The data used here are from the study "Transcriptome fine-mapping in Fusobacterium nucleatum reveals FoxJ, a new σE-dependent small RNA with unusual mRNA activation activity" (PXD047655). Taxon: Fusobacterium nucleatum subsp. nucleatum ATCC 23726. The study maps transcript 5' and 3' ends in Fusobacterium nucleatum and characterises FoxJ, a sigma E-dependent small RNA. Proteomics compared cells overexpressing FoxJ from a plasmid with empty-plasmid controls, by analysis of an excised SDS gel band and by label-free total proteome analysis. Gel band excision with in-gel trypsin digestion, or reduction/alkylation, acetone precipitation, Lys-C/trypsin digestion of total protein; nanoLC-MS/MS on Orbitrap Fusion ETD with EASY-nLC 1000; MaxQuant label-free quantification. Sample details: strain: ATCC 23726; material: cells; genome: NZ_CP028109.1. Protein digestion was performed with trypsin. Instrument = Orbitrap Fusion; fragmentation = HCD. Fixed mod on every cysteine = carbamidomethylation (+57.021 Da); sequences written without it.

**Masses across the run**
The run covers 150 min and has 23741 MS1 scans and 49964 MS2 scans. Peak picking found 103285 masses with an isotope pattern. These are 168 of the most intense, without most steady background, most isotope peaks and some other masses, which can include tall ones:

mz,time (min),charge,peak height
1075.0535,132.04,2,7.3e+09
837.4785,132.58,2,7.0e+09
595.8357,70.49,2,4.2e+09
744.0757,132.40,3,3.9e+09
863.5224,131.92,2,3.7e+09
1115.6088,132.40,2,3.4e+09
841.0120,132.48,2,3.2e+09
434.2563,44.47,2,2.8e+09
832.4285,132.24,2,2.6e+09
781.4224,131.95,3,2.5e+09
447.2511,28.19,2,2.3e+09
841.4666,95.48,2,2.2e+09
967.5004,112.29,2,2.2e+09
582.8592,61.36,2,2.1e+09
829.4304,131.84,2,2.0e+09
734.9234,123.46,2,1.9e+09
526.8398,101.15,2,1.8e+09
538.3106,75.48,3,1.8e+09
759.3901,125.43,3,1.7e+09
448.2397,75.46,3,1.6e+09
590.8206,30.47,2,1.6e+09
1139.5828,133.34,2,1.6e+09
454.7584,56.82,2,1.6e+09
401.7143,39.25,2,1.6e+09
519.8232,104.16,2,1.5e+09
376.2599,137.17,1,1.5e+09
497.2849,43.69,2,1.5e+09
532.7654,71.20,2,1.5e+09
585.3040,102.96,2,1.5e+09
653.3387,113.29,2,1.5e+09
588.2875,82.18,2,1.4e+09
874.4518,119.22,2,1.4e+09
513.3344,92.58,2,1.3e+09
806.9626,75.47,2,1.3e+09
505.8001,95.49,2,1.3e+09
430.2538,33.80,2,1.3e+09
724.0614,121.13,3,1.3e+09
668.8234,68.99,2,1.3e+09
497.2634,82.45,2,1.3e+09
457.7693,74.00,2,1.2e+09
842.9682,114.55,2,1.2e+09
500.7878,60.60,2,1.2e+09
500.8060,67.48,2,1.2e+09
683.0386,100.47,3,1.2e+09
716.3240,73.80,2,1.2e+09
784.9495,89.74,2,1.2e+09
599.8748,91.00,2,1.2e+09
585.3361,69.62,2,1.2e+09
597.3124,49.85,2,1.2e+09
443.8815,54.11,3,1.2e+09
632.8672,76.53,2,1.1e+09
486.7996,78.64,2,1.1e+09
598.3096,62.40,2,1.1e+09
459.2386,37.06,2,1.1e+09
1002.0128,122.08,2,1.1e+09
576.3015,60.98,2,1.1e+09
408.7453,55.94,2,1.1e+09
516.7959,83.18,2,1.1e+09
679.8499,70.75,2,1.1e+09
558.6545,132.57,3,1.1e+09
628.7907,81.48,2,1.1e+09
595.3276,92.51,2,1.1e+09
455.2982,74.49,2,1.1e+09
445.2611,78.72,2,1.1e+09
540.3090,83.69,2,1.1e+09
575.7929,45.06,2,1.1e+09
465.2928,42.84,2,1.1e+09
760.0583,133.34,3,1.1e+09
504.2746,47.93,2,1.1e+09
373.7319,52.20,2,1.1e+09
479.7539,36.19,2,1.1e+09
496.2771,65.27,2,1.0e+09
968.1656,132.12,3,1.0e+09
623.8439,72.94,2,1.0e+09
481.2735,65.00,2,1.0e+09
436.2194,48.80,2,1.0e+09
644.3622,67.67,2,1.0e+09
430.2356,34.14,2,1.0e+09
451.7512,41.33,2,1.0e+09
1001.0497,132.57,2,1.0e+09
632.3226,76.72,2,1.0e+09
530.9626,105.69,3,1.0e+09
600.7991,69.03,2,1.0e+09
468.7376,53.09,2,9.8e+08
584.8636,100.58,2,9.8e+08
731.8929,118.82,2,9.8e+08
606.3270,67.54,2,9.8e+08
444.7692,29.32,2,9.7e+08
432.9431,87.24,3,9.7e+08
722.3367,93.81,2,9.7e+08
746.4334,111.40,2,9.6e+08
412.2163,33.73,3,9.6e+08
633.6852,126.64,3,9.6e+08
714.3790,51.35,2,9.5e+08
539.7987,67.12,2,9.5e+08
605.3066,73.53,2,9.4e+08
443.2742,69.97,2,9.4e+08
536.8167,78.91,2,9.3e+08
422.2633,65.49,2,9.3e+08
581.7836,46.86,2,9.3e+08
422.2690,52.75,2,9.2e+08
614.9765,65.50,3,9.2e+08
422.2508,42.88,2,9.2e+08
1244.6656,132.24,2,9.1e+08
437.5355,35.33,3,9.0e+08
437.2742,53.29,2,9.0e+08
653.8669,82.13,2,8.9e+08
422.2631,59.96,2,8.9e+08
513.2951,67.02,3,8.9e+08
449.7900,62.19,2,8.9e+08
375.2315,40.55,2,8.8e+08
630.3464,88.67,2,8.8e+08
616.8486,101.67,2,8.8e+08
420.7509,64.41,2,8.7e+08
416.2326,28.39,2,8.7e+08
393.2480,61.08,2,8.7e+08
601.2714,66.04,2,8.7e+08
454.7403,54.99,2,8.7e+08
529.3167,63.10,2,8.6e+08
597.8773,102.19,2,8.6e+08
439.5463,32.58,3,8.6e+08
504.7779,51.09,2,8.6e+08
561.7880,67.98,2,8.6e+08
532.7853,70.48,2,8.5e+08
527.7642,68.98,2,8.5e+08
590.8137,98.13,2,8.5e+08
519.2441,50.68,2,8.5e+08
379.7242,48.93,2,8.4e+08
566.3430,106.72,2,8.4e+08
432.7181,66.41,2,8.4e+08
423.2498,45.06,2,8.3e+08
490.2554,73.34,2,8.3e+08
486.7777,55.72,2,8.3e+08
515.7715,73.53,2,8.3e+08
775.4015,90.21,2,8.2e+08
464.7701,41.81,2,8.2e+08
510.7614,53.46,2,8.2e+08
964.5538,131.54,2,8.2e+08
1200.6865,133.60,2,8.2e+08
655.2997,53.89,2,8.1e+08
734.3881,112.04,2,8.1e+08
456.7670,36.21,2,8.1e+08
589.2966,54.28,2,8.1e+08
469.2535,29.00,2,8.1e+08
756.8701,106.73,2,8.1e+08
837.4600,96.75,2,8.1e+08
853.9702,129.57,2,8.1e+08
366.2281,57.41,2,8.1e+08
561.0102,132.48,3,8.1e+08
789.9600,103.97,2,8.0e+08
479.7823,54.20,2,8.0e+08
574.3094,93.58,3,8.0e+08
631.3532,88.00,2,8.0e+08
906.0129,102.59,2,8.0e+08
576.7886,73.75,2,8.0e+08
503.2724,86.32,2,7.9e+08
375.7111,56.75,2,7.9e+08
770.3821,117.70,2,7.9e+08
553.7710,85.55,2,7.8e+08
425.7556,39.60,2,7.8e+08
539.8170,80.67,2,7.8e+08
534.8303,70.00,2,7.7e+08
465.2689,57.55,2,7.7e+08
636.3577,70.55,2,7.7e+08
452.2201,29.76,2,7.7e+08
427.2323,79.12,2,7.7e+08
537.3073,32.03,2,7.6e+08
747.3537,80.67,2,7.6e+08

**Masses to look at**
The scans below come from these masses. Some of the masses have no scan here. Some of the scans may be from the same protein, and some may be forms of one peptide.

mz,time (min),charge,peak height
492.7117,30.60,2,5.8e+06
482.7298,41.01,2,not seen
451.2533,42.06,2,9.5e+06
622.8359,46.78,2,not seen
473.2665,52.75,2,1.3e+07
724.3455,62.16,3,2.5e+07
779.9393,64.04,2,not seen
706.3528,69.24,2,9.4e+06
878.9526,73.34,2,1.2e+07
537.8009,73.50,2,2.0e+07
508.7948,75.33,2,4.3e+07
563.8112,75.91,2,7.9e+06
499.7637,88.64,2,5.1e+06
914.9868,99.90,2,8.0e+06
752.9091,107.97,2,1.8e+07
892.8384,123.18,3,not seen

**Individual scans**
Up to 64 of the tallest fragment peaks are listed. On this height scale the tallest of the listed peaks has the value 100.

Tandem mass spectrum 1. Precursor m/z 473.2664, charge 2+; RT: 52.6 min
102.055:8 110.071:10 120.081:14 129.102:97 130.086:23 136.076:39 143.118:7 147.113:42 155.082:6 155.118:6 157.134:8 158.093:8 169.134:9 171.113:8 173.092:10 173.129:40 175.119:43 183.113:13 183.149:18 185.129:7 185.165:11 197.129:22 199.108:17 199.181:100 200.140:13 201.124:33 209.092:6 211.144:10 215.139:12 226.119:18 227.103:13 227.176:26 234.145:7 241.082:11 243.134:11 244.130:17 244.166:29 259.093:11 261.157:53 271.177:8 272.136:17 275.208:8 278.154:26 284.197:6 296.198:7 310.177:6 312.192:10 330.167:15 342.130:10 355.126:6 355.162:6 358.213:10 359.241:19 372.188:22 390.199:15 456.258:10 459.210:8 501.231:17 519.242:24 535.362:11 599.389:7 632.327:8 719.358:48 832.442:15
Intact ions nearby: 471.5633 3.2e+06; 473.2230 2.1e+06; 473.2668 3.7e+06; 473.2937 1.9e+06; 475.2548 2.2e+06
Fragment matches: a2 199.181, y1-H2O 129.102, y2 261.157, y6 719.358, y1 147.113, b2 227.176, y4 519.242, y1-NH3 130.086, y3-H2O 372.188, y2-NH3 244.130, y4-H2O 501.231, y3 390.199, y7 832.442, int(SIE) 330.167, int(SIEE) 459.210, E immonium 102.055, y5 632.327, b3-H2O 296.198
Call: ILSIEENK
Reliability: secure, 99%
Protein: Methyltransferase, YaeB family (virR, D5RDS0)

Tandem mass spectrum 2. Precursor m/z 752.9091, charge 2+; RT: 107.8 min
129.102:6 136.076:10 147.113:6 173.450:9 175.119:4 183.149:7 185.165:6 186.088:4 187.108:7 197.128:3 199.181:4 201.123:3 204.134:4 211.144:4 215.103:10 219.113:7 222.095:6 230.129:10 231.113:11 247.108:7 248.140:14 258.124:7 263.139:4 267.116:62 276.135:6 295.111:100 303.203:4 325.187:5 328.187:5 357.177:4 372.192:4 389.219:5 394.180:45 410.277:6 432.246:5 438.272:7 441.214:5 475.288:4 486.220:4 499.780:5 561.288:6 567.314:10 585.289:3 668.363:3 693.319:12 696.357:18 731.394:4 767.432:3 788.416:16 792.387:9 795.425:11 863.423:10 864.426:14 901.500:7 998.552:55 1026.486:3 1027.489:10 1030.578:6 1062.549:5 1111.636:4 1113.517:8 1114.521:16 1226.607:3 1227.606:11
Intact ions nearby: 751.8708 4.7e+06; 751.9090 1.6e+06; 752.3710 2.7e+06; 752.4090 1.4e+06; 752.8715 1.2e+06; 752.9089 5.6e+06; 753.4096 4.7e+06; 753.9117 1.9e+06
Fragment matches: b2 295.111, a2 267.116, y10 998.552, b3 394.180, y8 788.416, Y immonium 136.076, int(PLGGLE) 567.314, int(IP-CO) 183.149, y9 901.500, y2-NH3 187.108, int(PLGGL) 438.272, y1 147.113, y5 561.288, y1-H2O 129.102, int(PLGG) 325.187, y4 432.246, y10++ 499.780, y3 303.203, int(YV) 263.139, y11 1111.636, y2 204.134, int(IP) 211.144, int(GGLE) 357.177, y7 731.394
Call: MYVIPLGGLEEVGK
Reliability: secure, 99%
Protein: Ribonuclease J (rnj, D5RD58)
Probable second peptide in the scan: QFLSYAVGCIMGR/2 at m/z 751.37, with y1 175.119, b2 276.135, b3 389.219, y6 693.319, y7 792.387, y8 863.423, y9 1026.486, y10 1113.517, y11 1226.607

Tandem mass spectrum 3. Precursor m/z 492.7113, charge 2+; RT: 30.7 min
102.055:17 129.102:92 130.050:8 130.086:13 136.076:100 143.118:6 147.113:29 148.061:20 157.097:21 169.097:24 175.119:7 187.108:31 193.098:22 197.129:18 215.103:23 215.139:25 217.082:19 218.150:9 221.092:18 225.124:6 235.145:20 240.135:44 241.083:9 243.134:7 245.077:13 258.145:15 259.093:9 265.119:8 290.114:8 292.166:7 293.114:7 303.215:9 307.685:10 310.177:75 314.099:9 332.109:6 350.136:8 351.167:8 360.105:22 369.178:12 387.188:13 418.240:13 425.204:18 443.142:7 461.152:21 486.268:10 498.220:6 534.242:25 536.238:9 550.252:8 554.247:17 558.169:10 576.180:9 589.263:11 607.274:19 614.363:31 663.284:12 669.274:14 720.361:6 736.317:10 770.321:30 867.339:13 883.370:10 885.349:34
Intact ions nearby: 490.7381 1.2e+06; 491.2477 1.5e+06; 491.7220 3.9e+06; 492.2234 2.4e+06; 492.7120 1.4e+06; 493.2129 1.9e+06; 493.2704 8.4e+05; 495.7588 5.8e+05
Fragment matches: Y immonium 136.076, y1-H2O 129.102, y2 310.177, y7 885.349, a2 187.108, y6 770.321, y1 147.113, b2 215.103, int(DED) 360.105, int(DTDE) 461.152, y3 425.204, E immonium 102.055, y4 554.247, y5 669.274, y7-H2O 867.339, y1-NH3 130.086, y4-H2O 536.238, int(DTD-H2O) 314.099, y2-H2O 292.166, int(DTD) 332.109
Call: VDTDEDYK
Reliability: secure, 99%
Protein: Methyltransferase, YaeB family (virR, D5RDS0)

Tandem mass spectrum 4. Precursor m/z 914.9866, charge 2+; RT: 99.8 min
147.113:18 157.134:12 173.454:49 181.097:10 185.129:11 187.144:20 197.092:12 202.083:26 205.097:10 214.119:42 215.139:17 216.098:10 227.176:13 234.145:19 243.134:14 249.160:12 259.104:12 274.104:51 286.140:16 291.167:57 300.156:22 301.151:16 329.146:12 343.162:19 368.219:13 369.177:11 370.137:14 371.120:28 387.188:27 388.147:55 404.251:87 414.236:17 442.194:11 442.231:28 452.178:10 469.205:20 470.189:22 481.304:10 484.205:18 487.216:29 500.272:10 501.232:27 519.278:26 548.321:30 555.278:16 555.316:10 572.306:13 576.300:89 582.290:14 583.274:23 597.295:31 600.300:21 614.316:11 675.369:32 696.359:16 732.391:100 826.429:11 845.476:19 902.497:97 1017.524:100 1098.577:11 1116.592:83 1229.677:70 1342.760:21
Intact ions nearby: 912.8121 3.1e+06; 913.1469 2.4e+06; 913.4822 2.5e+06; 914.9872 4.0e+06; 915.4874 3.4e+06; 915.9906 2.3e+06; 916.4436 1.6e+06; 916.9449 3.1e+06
Fragment matches: y8 732.391, y11 1017.524, y10 902.497, y6 576.300, y4 404.251, y12 1116.592, y13 1229.677, y3 291.167, int(NSGE) 388.147, int(SGE) 274.104, b2 214.119, y7 675.369, b5 487.216, int(SGEI) 387.188, y5 519.278, int(NS) 202.083, b6-NH3 583.274, b5-NH3 470.189, int(GEI) 300.156, y14 1342.760, b6 600.300, b5-H2O 469.205, y2 234.145, int(DGLG) 343.162, y9 845.476, y1 147.113, y9-H2O++ 414.236, int(EI-CO) 215.139, b3 301.151, b7-NH3 696.359, int(DGL) 286.140, int(EI) 243.134, b6-H2O 582.290, a6 572.306, int(IL) 227.176, int(GVGD) 329.146, int(NSG) 259.104, b2-NH3 197.092, y12-H2O 1098.577
Call: VNSGEILVDGLGVGDIGSK
Reliability: secure, 99%
Protein: Ribonuclease J (rnj, D5RD58)

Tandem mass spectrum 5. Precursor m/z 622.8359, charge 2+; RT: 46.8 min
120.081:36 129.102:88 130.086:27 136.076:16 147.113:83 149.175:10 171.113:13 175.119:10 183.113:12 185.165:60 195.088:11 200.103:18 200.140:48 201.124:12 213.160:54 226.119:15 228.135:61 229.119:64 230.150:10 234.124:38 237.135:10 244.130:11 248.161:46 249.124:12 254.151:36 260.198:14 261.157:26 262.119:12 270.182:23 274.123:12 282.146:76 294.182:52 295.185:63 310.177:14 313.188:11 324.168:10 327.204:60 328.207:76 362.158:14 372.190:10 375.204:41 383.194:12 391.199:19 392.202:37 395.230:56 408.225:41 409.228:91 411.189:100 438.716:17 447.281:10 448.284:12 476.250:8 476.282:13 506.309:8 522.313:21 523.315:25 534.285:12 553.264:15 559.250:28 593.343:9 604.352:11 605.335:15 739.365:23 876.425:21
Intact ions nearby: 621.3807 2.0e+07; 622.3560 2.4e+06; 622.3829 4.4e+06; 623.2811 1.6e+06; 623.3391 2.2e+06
Fragment matches: y1-H2O 129.102, y1 147.113, y1-NH3 130.086, y2 261.157, b3 270.182, y6 739.365, y7 876.425, y7++ 438.716, Y immonium 136.076, y4 553.264, b2 171.113, y2-NH3 244.130, y3-H2O 372.190, b6 593.343, b5 506.309
Call: IGVVHSVYENK
Reliability: secure, 99%
Protein: Methyltransferase, YaeB family (virR, D5RDS0)

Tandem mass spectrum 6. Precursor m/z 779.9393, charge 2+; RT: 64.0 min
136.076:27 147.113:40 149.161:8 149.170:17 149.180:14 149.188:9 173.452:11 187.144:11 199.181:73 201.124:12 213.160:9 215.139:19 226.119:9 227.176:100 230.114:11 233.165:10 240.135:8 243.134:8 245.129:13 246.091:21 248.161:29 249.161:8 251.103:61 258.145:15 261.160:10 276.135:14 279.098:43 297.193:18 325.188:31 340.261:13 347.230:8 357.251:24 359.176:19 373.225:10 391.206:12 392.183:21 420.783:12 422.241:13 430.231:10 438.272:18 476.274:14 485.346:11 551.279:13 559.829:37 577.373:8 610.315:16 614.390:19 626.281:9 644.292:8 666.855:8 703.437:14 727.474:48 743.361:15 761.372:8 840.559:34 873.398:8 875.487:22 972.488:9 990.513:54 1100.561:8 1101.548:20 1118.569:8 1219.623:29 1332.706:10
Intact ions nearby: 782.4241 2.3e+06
Fragment matches: b2 227.176, a2 199.181, y9 990.513, y1 147.113, y11 1219.623, y2 248.161, y8 875.487, y10-NH3 1101.548, y11++ 610.315, y6 703.437, y4 476.274, b3 340.261, y10-NH3++ 551.279, y12 1332.706, y10-H2O 1100.561, y10 1118.569, y3 347.230, y12++ 666.855
Call: ILLTQN(deam)GDKVEVTK
Reliability: secure, 99%
Protein: Ribonuclease J (rnj, D5RD58)

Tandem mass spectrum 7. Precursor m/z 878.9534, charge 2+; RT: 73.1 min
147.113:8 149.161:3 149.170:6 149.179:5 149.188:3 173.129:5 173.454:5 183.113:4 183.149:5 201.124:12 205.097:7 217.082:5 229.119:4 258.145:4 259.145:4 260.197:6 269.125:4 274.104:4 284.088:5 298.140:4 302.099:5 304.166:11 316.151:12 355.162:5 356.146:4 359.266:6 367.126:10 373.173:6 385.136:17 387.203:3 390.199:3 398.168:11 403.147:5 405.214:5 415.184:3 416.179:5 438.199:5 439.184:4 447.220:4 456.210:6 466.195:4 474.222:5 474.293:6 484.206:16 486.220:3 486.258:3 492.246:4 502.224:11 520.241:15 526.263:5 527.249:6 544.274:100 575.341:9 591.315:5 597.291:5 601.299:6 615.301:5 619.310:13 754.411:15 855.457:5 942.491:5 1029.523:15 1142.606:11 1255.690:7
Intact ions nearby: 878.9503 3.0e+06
Fragment matches: y5 544.274, b4-H2O 385.136, b5-H2O 484.206, y7 754.411, y10 1029.523, int(DTV) 316.151, int(TV) 201.124, y11 1142.606, int(PGNE) 398.168, y1 147.113, y12 1255.690, y5-NH3 527.249, y3-NH3 373.173, b6-H2O 597.291, y5-H2O 526.263, b6 615.301, b4 403.147, y8 855.457, b3-H2O 284.088, y9 942.491, b3 302.099, int(DT) 217.082, int(TV-CO) 173.129, int(PGN) 269.125, y2-H2O 258.145, int(DTV-H2O) 298.140, y4 447.220, int(TV-H2O) 183.113, a3 274.104, y3 390.199
Call: EGDTVIISSTPIPGNEK
Reliability: secure, 99%
Protein: Ribonuclease J (rnj, D5RD58)

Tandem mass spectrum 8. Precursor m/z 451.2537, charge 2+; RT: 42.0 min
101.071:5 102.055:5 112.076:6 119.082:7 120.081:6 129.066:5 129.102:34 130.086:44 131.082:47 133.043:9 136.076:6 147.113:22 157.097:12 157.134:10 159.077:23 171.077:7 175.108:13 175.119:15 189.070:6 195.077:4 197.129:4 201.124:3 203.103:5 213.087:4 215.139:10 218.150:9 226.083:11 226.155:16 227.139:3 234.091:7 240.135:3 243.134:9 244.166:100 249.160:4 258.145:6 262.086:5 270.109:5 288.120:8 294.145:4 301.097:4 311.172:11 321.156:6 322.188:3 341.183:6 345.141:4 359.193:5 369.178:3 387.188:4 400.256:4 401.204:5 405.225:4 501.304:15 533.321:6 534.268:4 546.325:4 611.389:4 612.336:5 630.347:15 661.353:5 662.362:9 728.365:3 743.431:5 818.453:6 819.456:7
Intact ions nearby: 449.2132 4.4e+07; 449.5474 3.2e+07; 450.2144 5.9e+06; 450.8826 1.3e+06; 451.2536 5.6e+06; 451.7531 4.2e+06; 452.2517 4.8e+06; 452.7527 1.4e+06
Fragment matches: y2 244.166, a2 131.082, y1-NH3 130.086, y1-H2O 129.102, b2 159.077, y1 147.113, y2-H2O 226.155, y5 501.304, y6 630.347, int(GV) 157.097, int(IE-CO) 215.139, int(IE) 243.134, int(ETG) 288.120, int(TGV) 258.145, int(ETG-H2O) 270.109, y7 743.431, E immonium 102.055, y6-H2O 612.336, b4 401.204, int(ETGV) 387.188, y4 400.256, int(VP) 197.129, int(TGV-H2O) 240.135, y2-NH3 227.139
Call: SAIETGVPK
Reliability: secure, 99%
Protein: Ribonuclease J (rnj, D5RD58)

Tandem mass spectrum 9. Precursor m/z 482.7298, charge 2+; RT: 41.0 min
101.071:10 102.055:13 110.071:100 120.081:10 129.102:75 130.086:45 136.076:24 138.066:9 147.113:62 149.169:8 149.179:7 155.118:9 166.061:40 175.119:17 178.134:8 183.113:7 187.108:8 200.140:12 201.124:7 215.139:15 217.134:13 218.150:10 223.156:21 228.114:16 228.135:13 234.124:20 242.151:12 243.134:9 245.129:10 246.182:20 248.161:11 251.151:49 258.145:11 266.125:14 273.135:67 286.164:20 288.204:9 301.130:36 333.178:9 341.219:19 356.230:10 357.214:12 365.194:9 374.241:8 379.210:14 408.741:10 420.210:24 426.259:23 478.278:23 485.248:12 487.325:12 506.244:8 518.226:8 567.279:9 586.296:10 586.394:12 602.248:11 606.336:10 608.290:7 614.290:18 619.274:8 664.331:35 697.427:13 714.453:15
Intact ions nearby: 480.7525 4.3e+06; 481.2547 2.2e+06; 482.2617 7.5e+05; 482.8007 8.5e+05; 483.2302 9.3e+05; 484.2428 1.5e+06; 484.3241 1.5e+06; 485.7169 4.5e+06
Fragment matches: H immonium 110.071, y1-H2O 129.102, a2 273.135, y1 147.113, y1-NH3 130.086, b2 301.130, y6 664.331, y4 420.210, Y immonium 136.076, E immonium 102.055, y2-H2O 258.145, F immonium 120.081, y3 333.178, y5 567.279, int(PFSGE) 518.226
Call: HYPFSGEK
Reliability: secure, 99%
Protein: Aldehyde dehydrogenase domain-containing protein (HMPREF0397_1043, D5RCV8)
Probable second peptide in the scan: IHQVIQVK/2 at m/z 482.80, with y2 246.182, b2 251.151, y3 374.241, b3 379.210, b4 478.278, y4 487.325, y5 586.394, y6 714.453

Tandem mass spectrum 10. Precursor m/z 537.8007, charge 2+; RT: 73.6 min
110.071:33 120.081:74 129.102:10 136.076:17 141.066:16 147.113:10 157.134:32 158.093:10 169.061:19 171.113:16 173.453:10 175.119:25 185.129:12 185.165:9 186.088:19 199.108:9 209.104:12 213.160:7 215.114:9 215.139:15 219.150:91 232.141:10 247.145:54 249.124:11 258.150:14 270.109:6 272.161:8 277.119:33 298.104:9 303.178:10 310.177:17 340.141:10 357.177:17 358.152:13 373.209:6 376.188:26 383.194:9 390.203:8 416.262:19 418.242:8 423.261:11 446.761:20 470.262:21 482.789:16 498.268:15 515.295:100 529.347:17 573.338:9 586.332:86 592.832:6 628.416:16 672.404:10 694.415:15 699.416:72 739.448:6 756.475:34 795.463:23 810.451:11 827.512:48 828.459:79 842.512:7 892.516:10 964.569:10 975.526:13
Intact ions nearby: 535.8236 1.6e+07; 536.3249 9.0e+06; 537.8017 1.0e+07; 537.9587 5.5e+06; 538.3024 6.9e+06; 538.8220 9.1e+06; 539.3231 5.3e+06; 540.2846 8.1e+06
Fragment matches: y5 515.295, a2 219.150, y6 586.332, y8 828.459, F immonium 120.081, y7 699.416, b2 247.145, int(FE) 277.119, int(IA-CO) 157.134, b3 376.188, y1 175.119, y5-NH3 498.268, y5++ 258.150, y9 975.526, int(IA) 185.129, int(FE-CO) 249.124, y8-H2O 810.451, y1-NH3 158.093, y2 232.141, y2-NH3 215.114, y4 418.242, int(FEI) 390.203
Call: VFEIAPSVGR
Reliability: secure, 99%
Protein: Ribonuclease J (rnj, D5RD58)
Probable second peptide in the scan: ANELGYHAQVILAGR/3 at m/z 537.96, with b2 186.088, y3 303.178, y4 416.262, y5 529.347, y6 628.416, y7 756.475, y8 827.512, y9 964.569

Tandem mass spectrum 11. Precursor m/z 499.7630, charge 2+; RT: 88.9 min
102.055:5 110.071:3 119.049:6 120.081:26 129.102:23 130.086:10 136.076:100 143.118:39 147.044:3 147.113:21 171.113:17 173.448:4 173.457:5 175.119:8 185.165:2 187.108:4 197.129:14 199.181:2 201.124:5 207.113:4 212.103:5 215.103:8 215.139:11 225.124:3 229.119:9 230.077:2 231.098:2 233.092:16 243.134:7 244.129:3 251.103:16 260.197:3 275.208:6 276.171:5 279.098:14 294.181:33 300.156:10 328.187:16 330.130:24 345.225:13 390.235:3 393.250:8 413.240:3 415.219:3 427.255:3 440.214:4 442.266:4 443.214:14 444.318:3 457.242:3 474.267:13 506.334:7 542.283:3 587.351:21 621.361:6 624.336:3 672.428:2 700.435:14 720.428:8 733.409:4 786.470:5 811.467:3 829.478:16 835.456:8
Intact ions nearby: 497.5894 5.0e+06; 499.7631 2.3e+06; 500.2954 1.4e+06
Fragment matches: Y immonium 136.076, y2 294.181, F immonium 120.081, int(DVD) 330.130, y1-H2O 129.102, y1 147.113, a2 251.103, int(VDL) 328.187, int(DVDL) 443.214, b2 279.098, y1-NH3 130.086, y7 835.456, y6 720.428, y3 393.250, y4 506.334, y5 621.361, y2-H2O 276.171, int(VDLV) 427.255
Call: YDVDLVFK
Reliability: secure, 99%
Protein: Ribonuclease J (rnj, D5RD58)

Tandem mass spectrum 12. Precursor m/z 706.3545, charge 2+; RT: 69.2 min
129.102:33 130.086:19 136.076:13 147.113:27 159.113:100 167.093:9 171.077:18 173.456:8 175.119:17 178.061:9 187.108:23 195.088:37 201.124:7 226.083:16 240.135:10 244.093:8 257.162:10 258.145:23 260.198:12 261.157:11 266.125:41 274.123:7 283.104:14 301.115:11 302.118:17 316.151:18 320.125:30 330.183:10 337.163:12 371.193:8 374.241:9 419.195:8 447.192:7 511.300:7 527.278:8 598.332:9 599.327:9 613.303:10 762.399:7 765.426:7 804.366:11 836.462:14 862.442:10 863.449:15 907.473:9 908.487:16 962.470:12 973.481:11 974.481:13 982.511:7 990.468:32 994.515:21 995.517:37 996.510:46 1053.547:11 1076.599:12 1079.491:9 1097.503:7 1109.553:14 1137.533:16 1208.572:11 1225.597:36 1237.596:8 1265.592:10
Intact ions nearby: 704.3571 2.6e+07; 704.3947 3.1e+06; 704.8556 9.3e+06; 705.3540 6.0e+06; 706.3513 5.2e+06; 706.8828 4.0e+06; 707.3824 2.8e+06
Fragment matches: a2 159.113, y10 1225.597, y1-H2O 129.102, b9 990.468, y1 147.113, y2-NH3 258.145, b2 187.108, y1-NH3 130.086, b10 1137.533, a9 962.470, y10-NH3 1208.572, y8 1053.547, y2-H2O 257.162, b11 1265.592, y10++ 613.303, a11 1237.596, y8++ 527.278, int(GDA) 244.093, y7 982.511
Call: SVGDAFRQEFQK
Reliability: secure, 99%
Protein: Ribonuclease J (rnj, D5RD58)
Probable second peptide in the scan: DGFVQTYSHLGGK/2 at m/z 704.85, with y3 261.157, b3 320.125, y4 374.241, b4 419.195, y5 511.300, y6 598.332, y8 862.442

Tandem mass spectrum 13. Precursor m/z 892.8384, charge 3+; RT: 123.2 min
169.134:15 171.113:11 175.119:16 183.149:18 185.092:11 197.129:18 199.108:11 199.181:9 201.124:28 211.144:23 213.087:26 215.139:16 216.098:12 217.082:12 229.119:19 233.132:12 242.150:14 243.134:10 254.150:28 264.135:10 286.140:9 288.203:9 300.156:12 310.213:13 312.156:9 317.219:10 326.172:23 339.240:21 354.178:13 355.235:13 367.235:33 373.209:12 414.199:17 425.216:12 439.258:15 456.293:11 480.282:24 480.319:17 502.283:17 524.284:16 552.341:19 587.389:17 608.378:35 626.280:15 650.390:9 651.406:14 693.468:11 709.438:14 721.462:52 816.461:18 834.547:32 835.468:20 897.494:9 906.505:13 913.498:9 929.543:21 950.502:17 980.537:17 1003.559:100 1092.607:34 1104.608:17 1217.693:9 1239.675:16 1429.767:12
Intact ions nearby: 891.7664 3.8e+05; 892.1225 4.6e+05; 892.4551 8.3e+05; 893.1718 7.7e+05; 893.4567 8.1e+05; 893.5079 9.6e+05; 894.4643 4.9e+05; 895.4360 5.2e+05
Fragment matches: y10 1003.559, b8 721.462, b7 608.378, b4 367.235, b9 834.547, b3 254.150, y4 480.282, int(PDL) 326.172, a4 339.240, y8 835.468, b2 197.129, b5 480.319, int(PTTN) 414.199, y11 1104.608, y10++ 502.283, int(PAGQAV) 524.284, a2 169.134, int(PTTNPD) 626.280, int(IGA) 242.150, y9 906.505, int(PAGQ) 354.178, int(IIGA) 355.235, int(PAGQA) 425.216, y14 1429.767, int(PTT) 300.156, a8 693.468, y3 317.219, y6 650.390, y12 1217.693
Call: PVGIIGALIPTTNPDLTPAGQAVYGIK
Reliability: secure, 99%
Protein: Aldehyde dehydrogenase domain-containing protein (HMPREF0397_1043, D5RCV8)

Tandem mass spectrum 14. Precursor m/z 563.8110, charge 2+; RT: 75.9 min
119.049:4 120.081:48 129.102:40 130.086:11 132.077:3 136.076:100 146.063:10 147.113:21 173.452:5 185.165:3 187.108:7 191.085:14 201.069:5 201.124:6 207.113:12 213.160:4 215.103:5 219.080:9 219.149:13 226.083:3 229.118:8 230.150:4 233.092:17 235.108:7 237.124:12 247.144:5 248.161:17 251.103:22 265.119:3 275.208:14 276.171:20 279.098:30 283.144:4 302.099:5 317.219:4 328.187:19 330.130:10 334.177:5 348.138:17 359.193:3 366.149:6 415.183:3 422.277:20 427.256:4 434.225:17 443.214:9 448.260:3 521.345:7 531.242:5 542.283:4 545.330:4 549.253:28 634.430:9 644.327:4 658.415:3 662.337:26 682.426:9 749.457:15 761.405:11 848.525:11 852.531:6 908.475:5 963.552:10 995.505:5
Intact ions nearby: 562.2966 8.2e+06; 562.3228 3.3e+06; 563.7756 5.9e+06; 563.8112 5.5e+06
Relative to scan 11, this peptide measures about 128.10 Da heavier. Shared peaks include that scan's b2 and y1. Shifted by that mass: that scan's y2 to 422.277 (y3 here), y3 to 521.345 (y4 here), y4 to 634.430 (y5 here), y5 to 749.457 (y6 here), y6 to 848.525 (y7 here).
Fragment matches: Y immonium 136.076, F immonium 120.081, y1-H2O 129.102, b2 279.098, a2 251.103, y1 147.113, y3 422.277, int(FK) 276.171, int(VDL) 328.187, y6 749.457, y2 275.208, int(VF-CO) 219.149, y1-NH3 130.086, y7 848.525, int(DVD) 330.130, y8 963.552, y5 634.430, int(DVDL) 443.214, int(DL) 229.118, int(DV-CO) 187.108, y4 521.345, int(DL-CO) 201.124, int(DV) 215.103, int(VF) 247.144, int(LV) 213.160, int(VDLV) 427.256, int(LV-CO) 185.165
Call: YDVDLVFKK
Reliability: secure, 99%
Protein: Ribonuclease J (rnj, D5RD58)
Probable second peptide in the scan: MSFVLDGETK/2 at m/z 563.78, with b2 219.080, y2 248.161, b3 366.149, y4 434.225, y5 549.253, y6 662.337, y7 761.405, y8 908.475, y9 995.505

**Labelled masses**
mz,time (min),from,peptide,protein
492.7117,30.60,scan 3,VDTDEDYK,virR
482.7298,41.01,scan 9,HYPFSGEK,Aldehyde dehydrogenase domain-containing protein (D5RCV8)
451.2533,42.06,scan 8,SAIETGVPK,rnj
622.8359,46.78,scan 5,IGVVHSVYENK,virR
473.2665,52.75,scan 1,ILSIEENK,virR
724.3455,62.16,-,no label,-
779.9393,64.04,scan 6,ILLTQN(deam)GDKVEVTK,rnj
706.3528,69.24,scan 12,SVGDAFRQEFQK,rnj
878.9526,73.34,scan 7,EGDTVIISSTPIPGNEK,rnj
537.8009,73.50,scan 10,VFEIAPSVGR,rnj
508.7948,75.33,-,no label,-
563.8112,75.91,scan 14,YDVDLVFKK,rnj
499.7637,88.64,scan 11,YDVDLVFK,rnj
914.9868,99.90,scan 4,VNSGEILVDGLGVGDIGSK,rnj
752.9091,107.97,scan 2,MYVIPLGGLEEVGK,rnj
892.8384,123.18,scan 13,PVGIIGALIPTTNPDLTPAGQAVYGIK,Aldehyde dehydrogenase domain-containing protein (D5RCV8)

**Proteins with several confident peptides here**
- Scans 1, 3 and 5: 3 peptides of Methyltransferase, YaeB family (virR, D5RDS0). These scans cover residues 6-16, 97-104 and 128-135 of its 142 residues.
- Scans 2, 4, 6, 7, 8, 10, 11, 12 and 14: 9 peptides of Ribonuclease J (rnj, D5RD58). These scans cover residues 57-70, 263-274, 315-324, 376-392, 404-412, 455-463, 466-479 and 488-506 of its 608 residues.
- Scans 9 and 13: 2 peptides of Aldehyde dehydrogenase domain-containing protein (HMPREF0397_1043, D5RCV8). These scans cover residues 108-134 and 333-340 of its 470 residues.